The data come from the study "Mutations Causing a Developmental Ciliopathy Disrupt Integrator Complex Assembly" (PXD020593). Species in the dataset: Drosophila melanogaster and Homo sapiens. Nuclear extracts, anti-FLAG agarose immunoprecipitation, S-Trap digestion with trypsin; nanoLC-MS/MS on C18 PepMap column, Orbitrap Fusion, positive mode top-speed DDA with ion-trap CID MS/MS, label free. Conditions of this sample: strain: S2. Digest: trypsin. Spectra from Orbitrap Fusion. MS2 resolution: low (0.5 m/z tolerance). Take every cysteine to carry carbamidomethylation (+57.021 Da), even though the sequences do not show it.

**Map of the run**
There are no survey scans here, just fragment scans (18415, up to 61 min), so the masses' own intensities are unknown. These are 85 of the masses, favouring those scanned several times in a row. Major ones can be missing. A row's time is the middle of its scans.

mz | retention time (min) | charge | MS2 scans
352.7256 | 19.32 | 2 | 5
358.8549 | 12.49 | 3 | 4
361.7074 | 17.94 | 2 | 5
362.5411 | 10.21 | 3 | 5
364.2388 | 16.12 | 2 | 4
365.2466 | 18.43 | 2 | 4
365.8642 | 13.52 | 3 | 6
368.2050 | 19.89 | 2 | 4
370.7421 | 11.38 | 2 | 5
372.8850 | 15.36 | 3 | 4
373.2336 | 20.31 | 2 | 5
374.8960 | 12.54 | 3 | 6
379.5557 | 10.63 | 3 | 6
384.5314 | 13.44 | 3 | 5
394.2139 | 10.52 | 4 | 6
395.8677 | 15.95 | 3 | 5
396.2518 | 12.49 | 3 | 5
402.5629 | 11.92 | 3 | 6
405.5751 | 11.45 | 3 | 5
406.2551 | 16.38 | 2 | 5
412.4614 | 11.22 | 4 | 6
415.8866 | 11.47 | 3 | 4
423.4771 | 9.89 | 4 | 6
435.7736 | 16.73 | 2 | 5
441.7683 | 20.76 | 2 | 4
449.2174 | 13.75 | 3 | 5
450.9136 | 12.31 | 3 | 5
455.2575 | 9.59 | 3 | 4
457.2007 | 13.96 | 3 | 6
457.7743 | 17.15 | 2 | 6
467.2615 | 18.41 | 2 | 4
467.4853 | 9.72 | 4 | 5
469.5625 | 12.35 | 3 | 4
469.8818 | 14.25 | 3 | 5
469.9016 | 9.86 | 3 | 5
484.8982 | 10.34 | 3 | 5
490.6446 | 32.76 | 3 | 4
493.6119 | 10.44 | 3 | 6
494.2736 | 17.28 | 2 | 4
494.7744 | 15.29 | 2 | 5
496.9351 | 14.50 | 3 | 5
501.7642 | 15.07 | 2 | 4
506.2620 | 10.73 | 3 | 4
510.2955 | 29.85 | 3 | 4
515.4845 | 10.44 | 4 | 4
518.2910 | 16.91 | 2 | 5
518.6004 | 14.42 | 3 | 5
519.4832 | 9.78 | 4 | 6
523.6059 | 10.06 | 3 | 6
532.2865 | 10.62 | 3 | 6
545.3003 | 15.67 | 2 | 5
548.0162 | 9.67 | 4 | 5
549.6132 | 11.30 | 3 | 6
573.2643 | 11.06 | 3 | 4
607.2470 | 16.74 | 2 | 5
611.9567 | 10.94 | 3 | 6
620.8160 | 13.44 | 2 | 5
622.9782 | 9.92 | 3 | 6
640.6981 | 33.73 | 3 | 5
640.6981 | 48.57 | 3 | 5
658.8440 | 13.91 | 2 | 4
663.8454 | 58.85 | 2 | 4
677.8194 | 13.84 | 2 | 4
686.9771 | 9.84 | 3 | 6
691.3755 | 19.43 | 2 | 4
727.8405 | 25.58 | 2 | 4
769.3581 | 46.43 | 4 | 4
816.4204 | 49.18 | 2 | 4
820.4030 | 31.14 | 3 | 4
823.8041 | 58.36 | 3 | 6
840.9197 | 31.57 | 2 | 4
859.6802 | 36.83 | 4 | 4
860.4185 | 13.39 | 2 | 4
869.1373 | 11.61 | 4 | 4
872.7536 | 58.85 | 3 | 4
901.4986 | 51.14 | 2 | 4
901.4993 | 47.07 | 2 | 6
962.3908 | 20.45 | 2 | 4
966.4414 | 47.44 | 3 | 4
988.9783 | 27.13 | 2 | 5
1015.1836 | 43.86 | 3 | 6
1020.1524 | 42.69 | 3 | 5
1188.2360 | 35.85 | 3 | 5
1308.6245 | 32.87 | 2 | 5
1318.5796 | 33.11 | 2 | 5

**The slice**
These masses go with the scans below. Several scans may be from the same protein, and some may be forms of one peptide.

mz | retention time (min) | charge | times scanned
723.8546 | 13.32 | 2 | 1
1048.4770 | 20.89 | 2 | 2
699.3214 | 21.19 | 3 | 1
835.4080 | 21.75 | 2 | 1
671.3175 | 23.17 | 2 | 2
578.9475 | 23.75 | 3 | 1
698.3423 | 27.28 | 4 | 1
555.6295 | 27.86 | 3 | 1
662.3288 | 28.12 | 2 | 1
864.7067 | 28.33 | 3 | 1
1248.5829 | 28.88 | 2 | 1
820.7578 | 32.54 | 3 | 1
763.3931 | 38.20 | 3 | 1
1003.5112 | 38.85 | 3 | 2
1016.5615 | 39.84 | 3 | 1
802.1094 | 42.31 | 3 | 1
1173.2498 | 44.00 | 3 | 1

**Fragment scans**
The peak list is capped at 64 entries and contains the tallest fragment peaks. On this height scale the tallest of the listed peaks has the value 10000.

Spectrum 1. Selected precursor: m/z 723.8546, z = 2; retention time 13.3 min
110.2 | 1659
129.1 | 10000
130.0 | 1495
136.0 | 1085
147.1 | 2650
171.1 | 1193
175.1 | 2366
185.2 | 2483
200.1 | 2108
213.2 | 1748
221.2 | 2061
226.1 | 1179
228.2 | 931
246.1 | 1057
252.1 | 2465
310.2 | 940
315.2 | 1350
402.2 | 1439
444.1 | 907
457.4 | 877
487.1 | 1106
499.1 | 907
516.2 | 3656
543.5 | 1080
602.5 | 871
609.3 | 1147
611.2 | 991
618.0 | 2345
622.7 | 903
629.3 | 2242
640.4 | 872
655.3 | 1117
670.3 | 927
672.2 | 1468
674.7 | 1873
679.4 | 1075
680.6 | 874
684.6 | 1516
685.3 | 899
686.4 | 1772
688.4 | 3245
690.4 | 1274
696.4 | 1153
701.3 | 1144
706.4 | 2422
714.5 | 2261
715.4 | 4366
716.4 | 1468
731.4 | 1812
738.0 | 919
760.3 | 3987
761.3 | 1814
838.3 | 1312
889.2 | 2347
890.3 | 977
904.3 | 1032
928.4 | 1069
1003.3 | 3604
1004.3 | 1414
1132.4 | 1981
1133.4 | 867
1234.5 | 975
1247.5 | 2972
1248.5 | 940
Marked peaks:
y1 +R	175.1
y3 +QV	402.2
y4 +N	516.2
y5 +L	629.3
y6 +M	760.3
y7 +E	889.2
y8 +N	1003.3
y9 +E	1132.4
y10 +D	1247.5
y11 2+ +K	688.4
b2 +AK	200.1
b3 +D	315.2
b4 +E	444.1
y4-NH3	499.1
y5-H2O	611.2
y6 isotope	761.3
y7 isotope	890.3
y8 isotope	1004.3
y9 isotope	1133.4
y10 isotope	1248.5
Possible sequences:
1) AKDENEMLNQVR (99%)

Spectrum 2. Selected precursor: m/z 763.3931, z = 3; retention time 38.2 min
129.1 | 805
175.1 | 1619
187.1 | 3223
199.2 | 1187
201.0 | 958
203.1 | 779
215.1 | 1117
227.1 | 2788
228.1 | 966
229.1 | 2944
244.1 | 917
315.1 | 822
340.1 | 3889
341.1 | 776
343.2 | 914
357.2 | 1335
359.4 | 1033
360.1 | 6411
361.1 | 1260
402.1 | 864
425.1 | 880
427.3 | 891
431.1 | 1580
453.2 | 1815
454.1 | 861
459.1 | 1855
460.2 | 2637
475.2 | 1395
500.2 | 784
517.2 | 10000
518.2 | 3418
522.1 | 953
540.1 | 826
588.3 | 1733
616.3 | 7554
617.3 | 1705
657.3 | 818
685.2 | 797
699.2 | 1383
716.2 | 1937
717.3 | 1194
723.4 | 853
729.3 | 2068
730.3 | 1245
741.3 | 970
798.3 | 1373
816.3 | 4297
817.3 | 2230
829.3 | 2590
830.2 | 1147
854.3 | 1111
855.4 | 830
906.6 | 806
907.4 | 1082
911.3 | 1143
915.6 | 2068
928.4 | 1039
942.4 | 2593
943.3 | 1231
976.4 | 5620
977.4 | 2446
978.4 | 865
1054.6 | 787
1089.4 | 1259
Marked peaks:
y1 +R	175.1
y4 +GVE	460.2
y5 +G	517.2
y6 +V	616.3
y7 +L	729.3
y8 +S	816.3
y9 +C	976.4
y10 +L	1089.4
y17 2+	915.6
b2 +ID	229.1
b3 +M	360.1
b4 +V	459.1
b6 +PE	685.2
b7 +L	798.3
b8 +L	911.3
y5-NH3	500.2
a2	201.0
a4	431.1
a6 or b12 2+	657.3
b3 isotope	361.1
y5 isotope	518.2
y6 isotope	617.3
y7 isotope	730.3
y8 isotope	817.3
y9 isotope	977.4
Possible sequences:
1) IDMVPELLSSNLCSLVGGVER (99%)

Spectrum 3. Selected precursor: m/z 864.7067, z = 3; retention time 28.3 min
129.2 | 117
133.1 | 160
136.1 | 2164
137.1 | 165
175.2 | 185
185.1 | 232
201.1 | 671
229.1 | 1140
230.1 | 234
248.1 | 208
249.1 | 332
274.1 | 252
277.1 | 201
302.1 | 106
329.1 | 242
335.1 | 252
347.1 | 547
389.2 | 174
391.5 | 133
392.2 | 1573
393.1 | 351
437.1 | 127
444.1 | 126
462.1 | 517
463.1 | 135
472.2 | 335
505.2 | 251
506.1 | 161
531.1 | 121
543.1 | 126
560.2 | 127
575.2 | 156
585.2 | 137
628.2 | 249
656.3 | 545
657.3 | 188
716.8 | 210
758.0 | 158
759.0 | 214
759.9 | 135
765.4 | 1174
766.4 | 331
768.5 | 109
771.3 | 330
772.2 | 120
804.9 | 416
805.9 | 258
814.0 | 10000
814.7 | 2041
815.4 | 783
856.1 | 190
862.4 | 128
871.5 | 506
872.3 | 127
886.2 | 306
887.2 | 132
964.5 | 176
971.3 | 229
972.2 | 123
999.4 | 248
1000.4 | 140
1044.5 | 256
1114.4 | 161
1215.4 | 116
Marked peaks:
y2 +CR	335.1
y3 +H	472.2
y5 +AL	656.3
y6 +D	771.3
y7 +D	886.2
y8 +I	999.4
y12 2+	716.8
y13 2+ +P	765.4
y14 2+ +P	814.0
y15 2+ +D	871.5
y18 2+ +CSV	1044.5
b2 +DL	229.1
b3 +Y	392.2
b4 +I	505.2
y14-H2O 2+	804.9
a2	201.1
imm. Y	136.1
b3 isotope	393.1
y5 isotope	657.3
y6 isotope	772.2
y7 isotope	887.2
y8 isotope	1000.4
Possible sequences:
1) DLYICSVDPPGCTDIDDALHCR (99%)

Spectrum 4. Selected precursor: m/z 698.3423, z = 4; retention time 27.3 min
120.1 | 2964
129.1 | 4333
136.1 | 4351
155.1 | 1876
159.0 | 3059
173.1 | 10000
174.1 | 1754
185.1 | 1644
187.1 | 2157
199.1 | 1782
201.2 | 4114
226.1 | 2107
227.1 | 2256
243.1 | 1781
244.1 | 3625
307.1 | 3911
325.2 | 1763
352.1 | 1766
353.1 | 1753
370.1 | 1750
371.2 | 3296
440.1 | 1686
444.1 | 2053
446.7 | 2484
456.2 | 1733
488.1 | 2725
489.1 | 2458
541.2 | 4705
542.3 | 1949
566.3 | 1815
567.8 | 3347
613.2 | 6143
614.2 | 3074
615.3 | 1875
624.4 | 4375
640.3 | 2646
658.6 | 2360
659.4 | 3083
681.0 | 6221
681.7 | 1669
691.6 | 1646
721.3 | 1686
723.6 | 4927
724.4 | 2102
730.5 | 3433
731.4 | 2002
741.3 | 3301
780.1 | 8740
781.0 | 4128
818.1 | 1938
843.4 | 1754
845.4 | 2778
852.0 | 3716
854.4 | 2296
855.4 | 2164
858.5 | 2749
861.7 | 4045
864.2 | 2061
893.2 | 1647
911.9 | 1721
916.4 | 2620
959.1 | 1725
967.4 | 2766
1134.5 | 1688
Marked peaks:
y2 +CK	307.1
y3 +H	444.1
y4 +P	541.2
y7 2+ +HDV	446.7
y9 +LE	1134.5
y9 2+	567.8
y10 2+ +L	624.4
y11 2+ +I	681.0
y12 2+ +V	730.5
y14 2+ +NE	852.0
y15 2+ +E	916.4
y16 2+ +T	967.4
y22 3+	845.4
y23 3+ +G	864.2
b2 +SL	201.2
b9	858.5
y1-H2O	129.1
a2	173.1
y5 or b7	640.3
y4 isotope	542.3
Possible sequences:
1) SLGPLGDM[Oxidation]ATENEVILLEHDVPHCK (98%)

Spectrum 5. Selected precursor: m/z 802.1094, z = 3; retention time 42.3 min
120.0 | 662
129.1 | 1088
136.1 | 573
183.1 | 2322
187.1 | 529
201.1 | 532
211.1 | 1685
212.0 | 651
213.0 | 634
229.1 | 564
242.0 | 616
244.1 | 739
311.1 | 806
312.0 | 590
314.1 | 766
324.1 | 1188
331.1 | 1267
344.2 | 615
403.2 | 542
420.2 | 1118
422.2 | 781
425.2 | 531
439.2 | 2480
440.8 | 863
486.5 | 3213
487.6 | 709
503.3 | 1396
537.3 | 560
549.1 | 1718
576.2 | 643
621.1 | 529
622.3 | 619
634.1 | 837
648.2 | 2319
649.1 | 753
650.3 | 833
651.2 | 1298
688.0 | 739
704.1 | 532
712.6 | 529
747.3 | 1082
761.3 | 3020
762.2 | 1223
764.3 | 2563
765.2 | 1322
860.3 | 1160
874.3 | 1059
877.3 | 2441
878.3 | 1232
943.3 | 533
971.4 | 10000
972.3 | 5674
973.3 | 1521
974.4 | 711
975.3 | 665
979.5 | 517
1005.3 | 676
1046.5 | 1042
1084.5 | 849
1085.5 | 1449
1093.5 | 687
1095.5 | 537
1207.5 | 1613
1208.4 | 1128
Marked peaks:
y3 +CLK	420.2
y4 +E	549.1
y5 +V	648.2
y6 +L	761.3
y7 +I	874.3
y8 +P	971.4
y8 2+	486.5
y9 +L	1084.5
b4	422.2
b6 +ND	651.2
b8 2+ +LI	439.2
b9 +Q	1005.3
b9 2+	503.3
b11 +SD	1207.5
y1-H2O	129.1
y2-H2O	242.0
b6-NH3	634.1
b7-NH3	747.3
b8-NH3	860.3
b7 or y13 2+	764.3
b8 or y15 2+	877.3
y5 isotope	649.1
y6 isotope	762.2
y8 isotope	972.3
b11 isotope	1208.4
Possible sequences:
1) NPPINDLIQSDILPILVECLK (99%)

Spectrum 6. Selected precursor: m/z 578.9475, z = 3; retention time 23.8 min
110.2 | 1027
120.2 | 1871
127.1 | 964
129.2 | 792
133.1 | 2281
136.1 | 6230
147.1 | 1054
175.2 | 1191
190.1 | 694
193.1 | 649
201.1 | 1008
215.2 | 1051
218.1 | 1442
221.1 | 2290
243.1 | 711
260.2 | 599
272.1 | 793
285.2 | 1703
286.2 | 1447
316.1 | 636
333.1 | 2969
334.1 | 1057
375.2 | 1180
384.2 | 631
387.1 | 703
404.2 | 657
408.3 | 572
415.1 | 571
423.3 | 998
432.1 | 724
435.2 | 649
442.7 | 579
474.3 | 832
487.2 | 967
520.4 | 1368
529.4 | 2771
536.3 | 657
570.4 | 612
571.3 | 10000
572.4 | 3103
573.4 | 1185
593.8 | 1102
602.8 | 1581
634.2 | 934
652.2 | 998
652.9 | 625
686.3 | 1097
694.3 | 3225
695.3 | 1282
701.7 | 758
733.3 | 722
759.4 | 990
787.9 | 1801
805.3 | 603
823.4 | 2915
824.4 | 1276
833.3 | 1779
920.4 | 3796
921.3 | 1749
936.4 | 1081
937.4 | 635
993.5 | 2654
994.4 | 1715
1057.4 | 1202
Marked peaks:
y1 +R	175.2
y3 +TV	375.2
y4 +V	474.3
y5 +P	571.3
y6 +D	686.3
y7 +F	833.3
y8 +S	920.4
y9 +H	1057.4
y9 2+	529.4
y10 2+ +F	602.8
y11 2+ +V	652.2
y13 2+ +DV	759.4
y14 2+ +G	787.9
b2 +CG	218.1
b3 +D	333.1
b4 +V	432.1
y10-H2O 2+	593.8
b8-H2O 2+	442.7
a1	133.1
a2	190.1
a4	404.2
imm. H	110.2
imm. F	120.2
y5 isotope	572.4
y8 isotope	921.3
Possible sequences:
1) CGDVVFHSFDPVTVR (99%)

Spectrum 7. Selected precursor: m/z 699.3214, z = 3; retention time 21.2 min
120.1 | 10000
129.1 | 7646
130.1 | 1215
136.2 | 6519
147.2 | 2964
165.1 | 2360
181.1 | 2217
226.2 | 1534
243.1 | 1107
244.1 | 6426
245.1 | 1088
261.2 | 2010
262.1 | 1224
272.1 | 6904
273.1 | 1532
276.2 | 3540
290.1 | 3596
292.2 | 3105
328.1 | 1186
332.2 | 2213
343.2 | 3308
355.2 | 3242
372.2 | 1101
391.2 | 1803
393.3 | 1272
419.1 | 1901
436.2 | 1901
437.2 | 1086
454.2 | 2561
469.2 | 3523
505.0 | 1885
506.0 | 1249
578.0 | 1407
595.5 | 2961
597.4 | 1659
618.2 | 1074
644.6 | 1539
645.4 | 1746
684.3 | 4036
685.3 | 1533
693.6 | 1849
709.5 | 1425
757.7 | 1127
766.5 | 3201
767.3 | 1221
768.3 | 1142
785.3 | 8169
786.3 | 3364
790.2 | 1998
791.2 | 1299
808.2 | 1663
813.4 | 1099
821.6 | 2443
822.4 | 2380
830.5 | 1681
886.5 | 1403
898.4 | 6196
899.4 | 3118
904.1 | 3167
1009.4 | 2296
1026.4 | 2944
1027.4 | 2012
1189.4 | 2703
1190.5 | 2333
Marked peaks:
y1 +K	147.2
y2 +N	261.2
y3 +A	332.2
y4 +H	469.2
y5 +Q	597.4
y6 +S	684.3
y7 +T	785.3
y7 2+	393.3
y8 +L	898.4
y9 +Q	1026.4
y10 +Y	1189.4
y10 2+	595.5
y12 2+ +EV	709.5
y13 2+ +N	766.5
y14 2+ +Q	830.5
y15 2+ +F	904.1
b2 +EC	290.1
b6	808.2
y1-H2O	129.1
y2-H2O	243.1
b2-H2O	272.1
b3-H2O	419.1
b6-H2O	790.2
p-H2O 3+	693.6
imm. F	120.1
imm. Y	136.2
y6 isotope	685.3
y7 isotope	786.3
b6-H2O isotope	791.2
y8 isotope	899.4
y9 isotope	1027.4
y10 isotope	1190.5
Possible sequences:
1) ECFQNEVYQLTSQHANK (99%)

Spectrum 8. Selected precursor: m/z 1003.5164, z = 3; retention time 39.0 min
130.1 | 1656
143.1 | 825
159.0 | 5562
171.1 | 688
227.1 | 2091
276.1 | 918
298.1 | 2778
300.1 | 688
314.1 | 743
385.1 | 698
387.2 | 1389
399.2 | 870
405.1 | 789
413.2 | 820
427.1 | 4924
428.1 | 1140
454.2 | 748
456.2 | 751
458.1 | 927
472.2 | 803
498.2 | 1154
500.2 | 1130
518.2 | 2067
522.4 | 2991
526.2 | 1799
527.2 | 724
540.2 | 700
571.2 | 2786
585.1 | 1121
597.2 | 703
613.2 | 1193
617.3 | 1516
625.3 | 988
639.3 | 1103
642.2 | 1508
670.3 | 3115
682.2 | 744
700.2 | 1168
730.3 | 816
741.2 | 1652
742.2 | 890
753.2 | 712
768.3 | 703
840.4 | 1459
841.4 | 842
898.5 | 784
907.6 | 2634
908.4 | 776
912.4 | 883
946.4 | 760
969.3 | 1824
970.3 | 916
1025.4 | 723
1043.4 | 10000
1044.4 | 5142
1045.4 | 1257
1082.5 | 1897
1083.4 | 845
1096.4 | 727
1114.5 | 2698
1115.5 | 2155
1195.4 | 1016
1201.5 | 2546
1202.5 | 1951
Marked peaks:
y2 +EK	276.1
y3 +E	405.1
y4 +L	518.2
y5 +V	617.3
y6 +I	730.3
y8 +SE	946.4
y9 +P	1043.4
y9 2+	522.4
y10 +A	1114.5
y11 +S	1201.5
y16 2+	907.6
b2 +AV	171.1
b5 +DGD	458.1
b6 +L	571.2
b7 +V	670.3
b8 +A	741.2
b9 +V	840.4
b10 +E	969.3
b11 +L	1082.5
b12 +L	1195.4
y3-H2O	387.2
y4-H2O	500.2
y9-H2O	1025.4
y10-H2O	1096.4
y16-H2O 2+	898.5
a2	143.1
imm. W	159.0
b8 isotope	742.2
b10 isotope	970.3
y9 isotope	1044.4
b11 isotope	1083.4
y10 isotope	1115.5
y11 isotope	1202.5
Possible sequences:
1) AVDGDLVAVELLPEAEWSAPSEIVLEEK (99%)

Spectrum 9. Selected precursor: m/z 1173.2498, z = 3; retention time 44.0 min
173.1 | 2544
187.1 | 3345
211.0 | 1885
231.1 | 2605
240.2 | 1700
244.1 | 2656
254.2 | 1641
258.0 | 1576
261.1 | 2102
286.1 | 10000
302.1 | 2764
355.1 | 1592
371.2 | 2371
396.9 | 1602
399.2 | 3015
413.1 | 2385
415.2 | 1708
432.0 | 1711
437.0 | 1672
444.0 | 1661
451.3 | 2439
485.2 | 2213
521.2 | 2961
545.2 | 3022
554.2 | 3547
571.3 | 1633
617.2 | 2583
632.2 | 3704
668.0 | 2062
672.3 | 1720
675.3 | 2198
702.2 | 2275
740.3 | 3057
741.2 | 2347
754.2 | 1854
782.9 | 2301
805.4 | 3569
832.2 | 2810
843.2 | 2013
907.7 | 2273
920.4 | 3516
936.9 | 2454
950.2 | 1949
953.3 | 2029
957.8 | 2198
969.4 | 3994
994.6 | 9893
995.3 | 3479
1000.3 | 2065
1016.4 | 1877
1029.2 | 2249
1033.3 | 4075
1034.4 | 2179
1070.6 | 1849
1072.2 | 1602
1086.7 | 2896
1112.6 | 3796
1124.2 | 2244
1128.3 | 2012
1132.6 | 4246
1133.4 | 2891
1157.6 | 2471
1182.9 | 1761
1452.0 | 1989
Marked peaks:
y4	521.2
y4 2+	261.1
y7 +GLN	805.4
y8 +D	920.4
y9 +L	1033.3
y10 +V	1132.6
b2 +EG	187.1
b3 +V	286.1
b4 +I	399.2
b7 +PPF	740.3
y5-H2O	617.2
y9-NH3	1016.4
a4	371.2
y9 isotope	1034.4
y10 isotope	1133.4
Possible sequences:
1) EGVIPPFCDLLSCQDTQVINVVLDGLNNM[Oxidation]LK (90%)

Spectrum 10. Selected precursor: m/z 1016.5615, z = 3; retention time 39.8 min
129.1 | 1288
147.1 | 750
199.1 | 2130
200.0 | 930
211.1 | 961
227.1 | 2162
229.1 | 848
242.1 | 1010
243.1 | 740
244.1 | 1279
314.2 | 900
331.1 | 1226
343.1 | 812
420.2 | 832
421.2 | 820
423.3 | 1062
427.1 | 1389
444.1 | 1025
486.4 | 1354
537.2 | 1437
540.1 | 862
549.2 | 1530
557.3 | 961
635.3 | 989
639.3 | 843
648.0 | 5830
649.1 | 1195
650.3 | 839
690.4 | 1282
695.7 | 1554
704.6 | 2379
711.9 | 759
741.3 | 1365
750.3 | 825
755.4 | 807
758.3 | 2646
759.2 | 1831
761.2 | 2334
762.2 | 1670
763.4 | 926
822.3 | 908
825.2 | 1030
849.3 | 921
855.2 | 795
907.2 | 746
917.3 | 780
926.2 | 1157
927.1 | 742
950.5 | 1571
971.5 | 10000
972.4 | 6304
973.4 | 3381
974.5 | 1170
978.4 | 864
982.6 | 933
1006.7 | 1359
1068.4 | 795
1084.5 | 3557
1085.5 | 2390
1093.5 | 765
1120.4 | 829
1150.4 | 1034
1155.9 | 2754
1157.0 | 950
Relative to scan 5, this peptide measures about 643.36 Da heavier. Shared peaks include scan 5's y3, y4, y8, y8 2+ and y9. Moved by the same mass, divided by the ion's charge: scan 5's b9 2+ to 825.2 (b15 2+ here).
Marked peaks:
y1 +K	147.1
y3 +CL	420.2
y4 +E	549.2
y8	971.5
y8 2+	486.4
y9 +L	1084.5
b2 +LL	227.1
b3 +S	314.2
b7	758.3
b8 +P	855.2
b13 2+	704.6
b15 2+ +IQ	825.2
b18 2+ +SDI	982.6
y2-H2O	242.1
b7-NH3	741.3
a2	199.1
y5 or b12 2+	648.0
y6 or b14 2+	761.2
b17 2+ or y16-H2O 2+	926.2
y8 isotope	972.4
y9 isotope	1085.5
Possible sequences:
1) LLSSDKNPPINDLIQSDILPILVECLK (99%)

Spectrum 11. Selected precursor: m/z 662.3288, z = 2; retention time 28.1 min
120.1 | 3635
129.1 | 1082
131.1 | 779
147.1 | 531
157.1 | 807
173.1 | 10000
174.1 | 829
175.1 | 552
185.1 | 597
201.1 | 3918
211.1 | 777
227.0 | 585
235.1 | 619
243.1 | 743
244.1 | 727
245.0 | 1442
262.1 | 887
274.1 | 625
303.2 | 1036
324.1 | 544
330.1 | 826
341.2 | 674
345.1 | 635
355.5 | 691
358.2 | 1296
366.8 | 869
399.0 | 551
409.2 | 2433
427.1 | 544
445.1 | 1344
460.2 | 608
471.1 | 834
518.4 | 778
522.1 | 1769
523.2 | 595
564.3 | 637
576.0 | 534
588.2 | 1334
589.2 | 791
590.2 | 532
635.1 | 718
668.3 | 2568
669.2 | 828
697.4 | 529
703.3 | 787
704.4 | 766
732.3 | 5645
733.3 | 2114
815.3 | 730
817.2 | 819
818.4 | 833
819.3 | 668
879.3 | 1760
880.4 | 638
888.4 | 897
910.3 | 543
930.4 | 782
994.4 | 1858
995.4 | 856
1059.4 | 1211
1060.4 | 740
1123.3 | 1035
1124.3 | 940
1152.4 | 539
Marked peaks:
y1 +K	147.1
y2 +D	262.1
y3 +M[Oxidation]	409.2
y4 +L	522.1
y5 +L	635.1
y6 +P	732.3
y6 2+	366.8
y7 +F	879.3
y8 +D	994.4
y9 +E	1123.3
b2 +SL	201.1
b3 +E	330.1
b4 +D	445.1
y1-H2O	129.1
y2-NH3	245.0
b4-H2O	427.1
a2	173.1
imm. F	120.1
y4 isotope	523.2
y6 isotope	733.3
y7 isotope	880.4
y8 isotope	995.4
Possible sequences:
1) SLEDFPLLM[Oxidation]DK (99%)

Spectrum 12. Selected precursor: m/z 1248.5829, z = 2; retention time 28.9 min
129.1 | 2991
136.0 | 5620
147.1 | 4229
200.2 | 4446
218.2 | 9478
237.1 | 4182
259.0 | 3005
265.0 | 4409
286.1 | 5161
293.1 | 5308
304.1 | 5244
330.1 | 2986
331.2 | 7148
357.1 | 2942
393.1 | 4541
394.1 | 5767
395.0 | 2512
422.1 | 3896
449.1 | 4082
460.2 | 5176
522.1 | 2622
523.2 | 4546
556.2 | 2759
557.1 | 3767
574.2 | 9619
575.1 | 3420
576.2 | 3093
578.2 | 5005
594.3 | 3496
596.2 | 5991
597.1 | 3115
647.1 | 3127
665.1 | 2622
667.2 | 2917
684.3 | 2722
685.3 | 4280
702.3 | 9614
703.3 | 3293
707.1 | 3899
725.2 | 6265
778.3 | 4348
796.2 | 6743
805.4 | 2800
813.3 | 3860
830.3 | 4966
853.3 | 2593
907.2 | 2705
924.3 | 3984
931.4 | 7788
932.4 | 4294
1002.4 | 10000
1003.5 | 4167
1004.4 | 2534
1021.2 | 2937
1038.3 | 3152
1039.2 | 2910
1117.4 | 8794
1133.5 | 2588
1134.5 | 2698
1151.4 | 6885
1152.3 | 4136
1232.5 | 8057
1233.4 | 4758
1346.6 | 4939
Marked peaks:
y1 +K	147.1
y2 +A	218.2
y3 +I	331.2
y4 +E	460.2
y5 +N	574.2
y6 +Q	702.3
y7 +Q	830.3
y8 +T	931.4
y9 +A	1002.4
y10 +D	1117.4
y11 +D	1232.5
b3 +AMT	304.1
b5 +YE	596.2
b6 +E	725.2
b7 +A	796.2
b8 +Q	924.3
b9 +N	1038.3
b10 +I	1151.4
y1-H2O	129.1
y5-H2O	556.2
y6-H2O	684.3
b3-H2O	286.1
b4-H2O	449.1
b5-H2O	578.2
b6-H2O	707.1
b7-H2O	778.3
b8-NH3	907.2
b9-NH3	1021.2
b10-H2O	1133.5
b10-NH3	1134.5
imm. Y	136.0
y5 isotope	575.1
b5 isotope	597.1
y6 isotope	703.3
y8 isotope	932.4
y9 isotope	1003.5
b10 isotope	1152.3
y11 isotope	1233.4
Possible sequences:
1) AMTYEEAQNIIDDATQQNEIAK (99%)

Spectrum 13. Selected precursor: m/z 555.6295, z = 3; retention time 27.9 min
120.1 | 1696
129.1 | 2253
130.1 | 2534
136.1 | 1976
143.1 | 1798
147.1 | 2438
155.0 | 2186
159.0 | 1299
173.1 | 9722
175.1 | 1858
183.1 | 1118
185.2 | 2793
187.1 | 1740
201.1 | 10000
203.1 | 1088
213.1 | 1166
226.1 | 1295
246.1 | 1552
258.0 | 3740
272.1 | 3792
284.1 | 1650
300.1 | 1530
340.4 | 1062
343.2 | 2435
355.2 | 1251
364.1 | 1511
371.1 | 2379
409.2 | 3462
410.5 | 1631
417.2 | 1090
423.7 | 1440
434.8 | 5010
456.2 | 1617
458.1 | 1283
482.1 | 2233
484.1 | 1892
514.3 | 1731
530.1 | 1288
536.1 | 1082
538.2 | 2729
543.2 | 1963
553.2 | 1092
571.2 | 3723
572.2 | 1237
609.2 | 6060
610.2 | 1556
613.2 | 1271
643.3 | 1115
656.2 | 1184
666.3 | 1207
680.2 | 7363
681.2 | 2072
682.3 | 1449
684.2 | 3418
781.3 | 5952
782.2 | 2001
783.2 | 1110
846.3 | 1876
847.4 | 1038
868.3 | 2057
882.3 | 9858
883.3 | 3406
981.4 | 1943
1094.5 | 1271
Marked peaks:
y1 +K	147.1
y2 +V	246.1
y3 +Y	409.2
y4 +E	538.2
y5 +A	609.2
y6 +A	680.2
y7 +T	781.3
y8 +T	882.3
y9 +V	981.4
y10 +L	1094.5
b3 +AEA	272.1
b5 +EG	458.1
b6 +I	571.2
b7 +L	684.2
b6-H2O	553.2
b7-H2O	666.3
a2	173.1
a6	543.2
b2 or b4 2+	201.1
imm. Y	136.1
b6 isotope	572.2
y5 isotope	610.2
y6 isotope	681.2
y7 isotope	782.2
y8 isotope	883.3
Possible sequences:
1) AEAEGILVTTAAEYVK (99%)

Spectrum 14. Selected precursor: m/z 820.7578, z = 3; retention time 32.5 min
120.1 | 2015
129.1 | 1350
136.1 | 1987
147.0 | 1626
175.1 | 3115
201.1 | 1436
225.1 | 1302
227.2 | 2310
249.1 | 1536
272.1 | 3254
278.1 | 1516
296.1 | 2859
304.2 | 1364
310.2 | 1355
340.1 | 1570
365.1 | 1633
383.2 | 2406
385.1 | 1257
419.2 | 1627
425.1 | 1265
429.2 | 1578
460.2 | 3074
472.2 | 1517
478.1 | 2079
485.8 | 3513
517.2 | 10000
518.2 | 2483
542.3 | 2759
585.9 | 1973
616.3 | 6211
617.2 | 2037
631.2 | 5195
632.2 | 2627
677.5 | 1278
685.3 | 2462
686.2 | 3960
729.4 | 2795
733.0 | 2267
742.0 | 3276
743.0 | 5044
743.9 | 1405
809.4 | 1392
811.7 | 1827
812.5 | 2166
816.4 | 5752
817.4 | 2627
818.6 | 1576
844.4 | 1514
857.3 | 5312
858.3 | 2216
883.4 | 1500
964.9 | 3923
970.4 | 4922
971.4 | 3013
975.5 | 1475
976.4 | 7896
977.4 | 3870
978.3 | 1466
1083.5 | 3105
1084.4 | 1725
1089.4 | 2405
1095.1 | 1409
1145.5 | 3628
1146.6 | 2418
Compared with scan 2, the neutral mass is about 172.09 Da heavier. Recurring here: scan 2's y1, y4, y5, y6, y7, y8, y9 and y10. Shifted by that mass: that scan's b4 to 631.2 (b5 here), b6 to 857.3 (b7 here), b7 to 970.4 (b8 here), b8 to 1083.5 (b9 here).
Marked peaks:
y1 +R	175.1
y2 +E	304.2
y4 +GV	460.2
y5 +G	517.2
y6 +V	616.3
y7 +L	729.4
y8 +S	816.4
y9 +C	976.4
y10 +L	1089.4
y18 2+	964.9
b2 2+ +RI	136.1
b3 +D	385.1
b5 +M[Oxidation]V	631.2
b7 +PE	857.3
b7 2+	429.2
b8 +L	970.4
b8 2+	485.8
b9 +L	1083.5
b9 2+	542.3
b10 2+ +S	585.9
b12 2+ +SN	686.2
b13 2+ +L	743.0
b12-H2O 2+	677.5
a1	129.1
y7 2+ or b6 2+	365.1
y5 isotope	518.2
y6 isotope	617.2
b5 isotope	632.2
y8 isotope	817.4
b7 isotope	858.3
b8 isotope	971.4
y9 isotope	977.4
b9 isotope	1084.4
Possible sequences:
1) RIDM[Oxidation]VPELLSSNLCSLVGGVER (99%)

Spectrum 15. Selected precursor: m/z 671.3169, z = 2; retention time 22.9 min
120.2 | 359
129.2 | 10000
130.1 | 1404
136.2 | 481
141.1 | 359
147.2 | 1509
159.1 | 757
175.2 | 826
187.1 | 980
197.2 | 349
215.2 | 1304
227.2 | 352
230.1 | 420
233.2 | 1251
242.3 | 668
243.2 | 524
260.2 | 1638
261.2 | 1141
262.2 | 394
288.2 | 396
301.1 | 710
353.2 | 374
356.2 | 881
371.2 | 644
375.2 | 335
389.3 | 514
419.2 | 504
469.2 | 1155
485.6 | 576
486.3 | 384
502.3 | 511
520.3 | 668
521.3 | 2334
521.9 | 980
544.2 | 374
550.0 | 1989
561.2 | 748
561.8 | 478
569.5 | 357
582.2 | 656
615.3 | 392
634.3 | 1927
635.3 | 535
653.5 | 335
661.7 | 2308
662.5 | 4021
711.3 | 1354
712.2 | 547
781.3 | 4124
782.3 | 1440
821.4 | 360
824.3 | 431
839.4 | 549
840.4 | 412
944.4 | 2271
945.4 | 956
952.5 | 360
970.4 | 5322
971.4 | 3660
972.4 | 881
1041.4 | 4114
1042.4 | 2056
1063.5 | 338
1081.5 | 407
Marked peaks:
y1 +R	175.2
y2 +I	288.2
y3 +M	419.2
y4 +T	520.3
y5 +N	634.3
y6 +F	781.3
y7 +Y	944.4
y8 +P	1041.4
y8 2+	521.3
b2 +AD	187.1
b3 +N	301.1
b5 +PY	561.2
b5-NH3	544.2
a2	159.1
p-H2O 2+	662.5
imm. F	120.2
y5 isotope	635.3
y6 isotope	782.3
y7 isotope	945.4
y8 isotope	1042.4
Possible sequences:
1) ADNPYFNTMIR (99%)

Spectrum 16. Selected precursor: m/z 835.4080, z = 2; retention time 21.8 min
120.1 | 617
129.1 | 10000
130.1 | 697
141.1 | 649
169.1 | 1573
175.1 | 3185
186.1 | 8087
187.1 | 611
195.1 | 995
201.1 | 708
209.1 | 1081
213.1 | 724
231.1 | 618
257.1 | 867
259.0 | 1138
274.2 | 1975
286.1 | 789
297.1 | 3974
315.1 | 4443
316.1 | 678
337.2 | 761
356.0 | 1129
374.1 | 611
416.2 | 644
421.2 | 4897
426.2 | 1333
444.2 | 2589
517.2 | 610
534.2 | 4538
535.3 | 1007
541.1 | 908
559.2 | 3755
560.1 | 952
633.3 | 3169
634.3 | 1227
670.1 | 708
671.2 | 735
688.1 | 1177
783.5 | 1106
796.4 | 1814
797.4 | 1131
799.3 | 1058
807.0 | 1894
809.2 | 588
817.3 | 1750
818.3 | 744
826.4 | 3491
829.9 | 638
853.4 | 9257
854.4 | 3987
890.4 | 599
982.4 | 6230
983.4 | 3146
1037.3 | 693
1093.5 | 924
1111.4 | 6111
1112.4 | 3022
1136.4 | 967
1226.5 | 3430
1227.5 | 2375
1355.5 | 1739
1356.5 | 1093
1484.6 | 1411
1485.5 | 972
Marked peaks:
y1 +R	175.1
y2 +V	274.2
y3 +F	421.2
y4 +L	534.2
y5 +V	633.3
y6 +Y	796.4
y7 +G	853.4
y8 +E	982.4
y9 +E	1111.4
y10 +D	1226.5
y11 +E	1355.5
y12 +E	1484.6
y13 2+ +K	807.0
b2 +GK	186.1
b3 +E	315.1
b4 +E	444.2
b5 +D	559.2
b6 +E	688.1
b7 +E	817.3
b9 +GY	1037.3
b10 +V	1136.4
y2-NH3	257.1
y4-NH3	517.2
y9-H2O	1093.5
b2-NH3	169.1
b3-H2O	297.1
b4-H2O	426.2
b5-H2O	541.1
b6-H2O	670.1
b6-NH3	671.2
b7-H2O	799.3
a4	416.2
p-H2O 2+	826.4
imm. F	120.1
y4 isotope	535.3
b5 isotope	560.1
y5 isotope	634.3
y6 isotope	797.4
b7 isotope	818.3
y7 isotope	854.4
y8 isotope	983.4
y9 isotope	1112.4
y10 isotope	1227.5
y11 isotope	1356.5
y12 isotope	1485.5
Possible sequences:
1) GKEEDEEGYVLFVR (99%)

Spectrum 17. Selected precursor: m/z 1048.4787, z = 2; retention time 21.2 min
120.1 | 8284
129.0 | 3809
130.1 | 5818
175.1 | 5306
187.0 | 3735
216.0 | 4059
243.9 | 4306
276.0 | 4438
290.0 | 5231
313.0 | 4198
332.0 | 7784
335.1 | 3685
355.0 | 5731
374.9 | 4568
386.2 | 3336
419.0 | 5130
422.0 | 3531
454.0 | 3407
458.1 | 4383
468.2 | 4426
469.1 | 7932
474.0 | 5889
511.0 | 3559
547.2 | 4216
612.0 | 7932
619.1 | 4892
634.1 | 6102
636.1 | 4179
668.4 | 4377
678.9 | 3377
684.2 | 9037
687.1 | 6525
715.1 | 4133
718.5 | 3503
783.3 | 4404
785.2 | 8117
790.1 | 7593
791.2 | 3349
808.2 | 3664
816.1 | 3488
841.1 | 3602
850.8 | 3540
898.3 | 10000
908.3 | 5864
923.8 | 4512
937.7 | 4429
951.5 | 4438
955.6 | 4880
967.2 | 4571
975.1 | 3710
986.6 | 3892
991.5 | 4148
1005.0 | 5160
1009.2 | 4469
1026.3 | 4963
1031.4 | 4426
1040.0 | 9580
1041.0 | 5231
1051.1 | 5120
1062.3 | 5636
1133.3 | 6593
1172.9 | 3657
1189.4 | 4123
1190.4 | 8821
Same neutral mass as scan 7, in a different charge state and at about the same time. The peaks in common include scan 7's b6, y3, y4, y6, y7, y8, y9 and y10.
Marked peaks:
y3 +ANK	332.0
y4 +H	469.1
y6 +SQ	684.2
y7 +T	785.2
y8 +L	898.3
y9 +Q	1026.3
y10 +Y	1189.4
b2 +EC	290.0
b6	808.2
y1-H2O	129.0
b3-H2O	419.0
b6-H2O	790.1
b6-H2O isotope	791.2
Possible sequences:
1) ECFQNEVYQLTSQHANK (99%)

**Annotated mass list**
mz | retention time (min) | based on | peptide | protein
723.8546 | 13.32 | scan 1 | AKDENEMLNQVR | Dis3-RA
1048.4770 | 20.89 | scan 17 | ECFQNEVYQLTSQHANK | Dis3-RA
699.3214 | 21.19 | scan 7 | ECFQNEVYQLTSQHANK | Dis3-RA
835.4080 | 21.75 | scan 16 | GKEEDEEGYVLFVR | Dis3-RA
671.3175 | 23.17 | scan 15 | ADNPYFNTMIR | Dis3-RA
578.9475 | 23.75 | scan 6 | CGDVVFHSFDPVTVR | Dis3-RA
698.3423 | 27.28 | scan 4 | SLGPLGDM[Oxidation]ATENEVILLEHDVPHCK | Dis3-RA
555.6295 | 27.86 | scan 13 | AEAEGILVTTAAEYVK | Dis3-RA
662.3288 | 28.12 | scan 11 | SLEDFPLLM[Oxidation]DK | Dis3-RA
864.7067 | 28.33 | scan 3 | DLYICSVDPPGCTDIDDALHCR | a variant or close relative of Dis3-RA
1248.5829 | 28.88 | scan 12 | AMTYEEAQNIIDDATQQNEIAK | Dis3-RA
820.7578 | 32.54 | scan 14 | RIDM[Oxidation]VPELLSSNLCSLVGGVER | Dis3-RA
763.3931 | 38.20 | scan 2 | IDMVPELLSSNLCSLVGGVER | Dis3-RA
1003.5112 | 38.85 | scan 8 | AVDGDLVAVELLPEAEWSAPSEIVLEEK | Dis3-RA
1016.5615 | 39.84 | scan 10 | LLSSDKNPPINDLIQSDILPILVECLK | Kap-alpha3
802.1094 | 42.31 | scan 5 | NPPINDLIQSDILPILVECLK | Kap-alpha3
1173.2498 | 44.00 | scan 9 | EGVIPPFCDLLSCQDTQVINVVLDGLNNM[Oxidation]LK | Kap-alpha3

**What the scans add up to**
- Scans 1, 2, 3, 4, 6, 7, 8, 11, 12, 13, 14, 15, 16 and 17: 13 peptides of Exosome complex exonuclease RRP44 (Dis3-RA, I1WYH0) or of its close relatives.
- Scans 5, 9 and 10: 3 peptides of Importin subunit alpha (Kap-alpha3, Q9V455). These scans cover residues 93-119 and 405-435 of its 514 residues.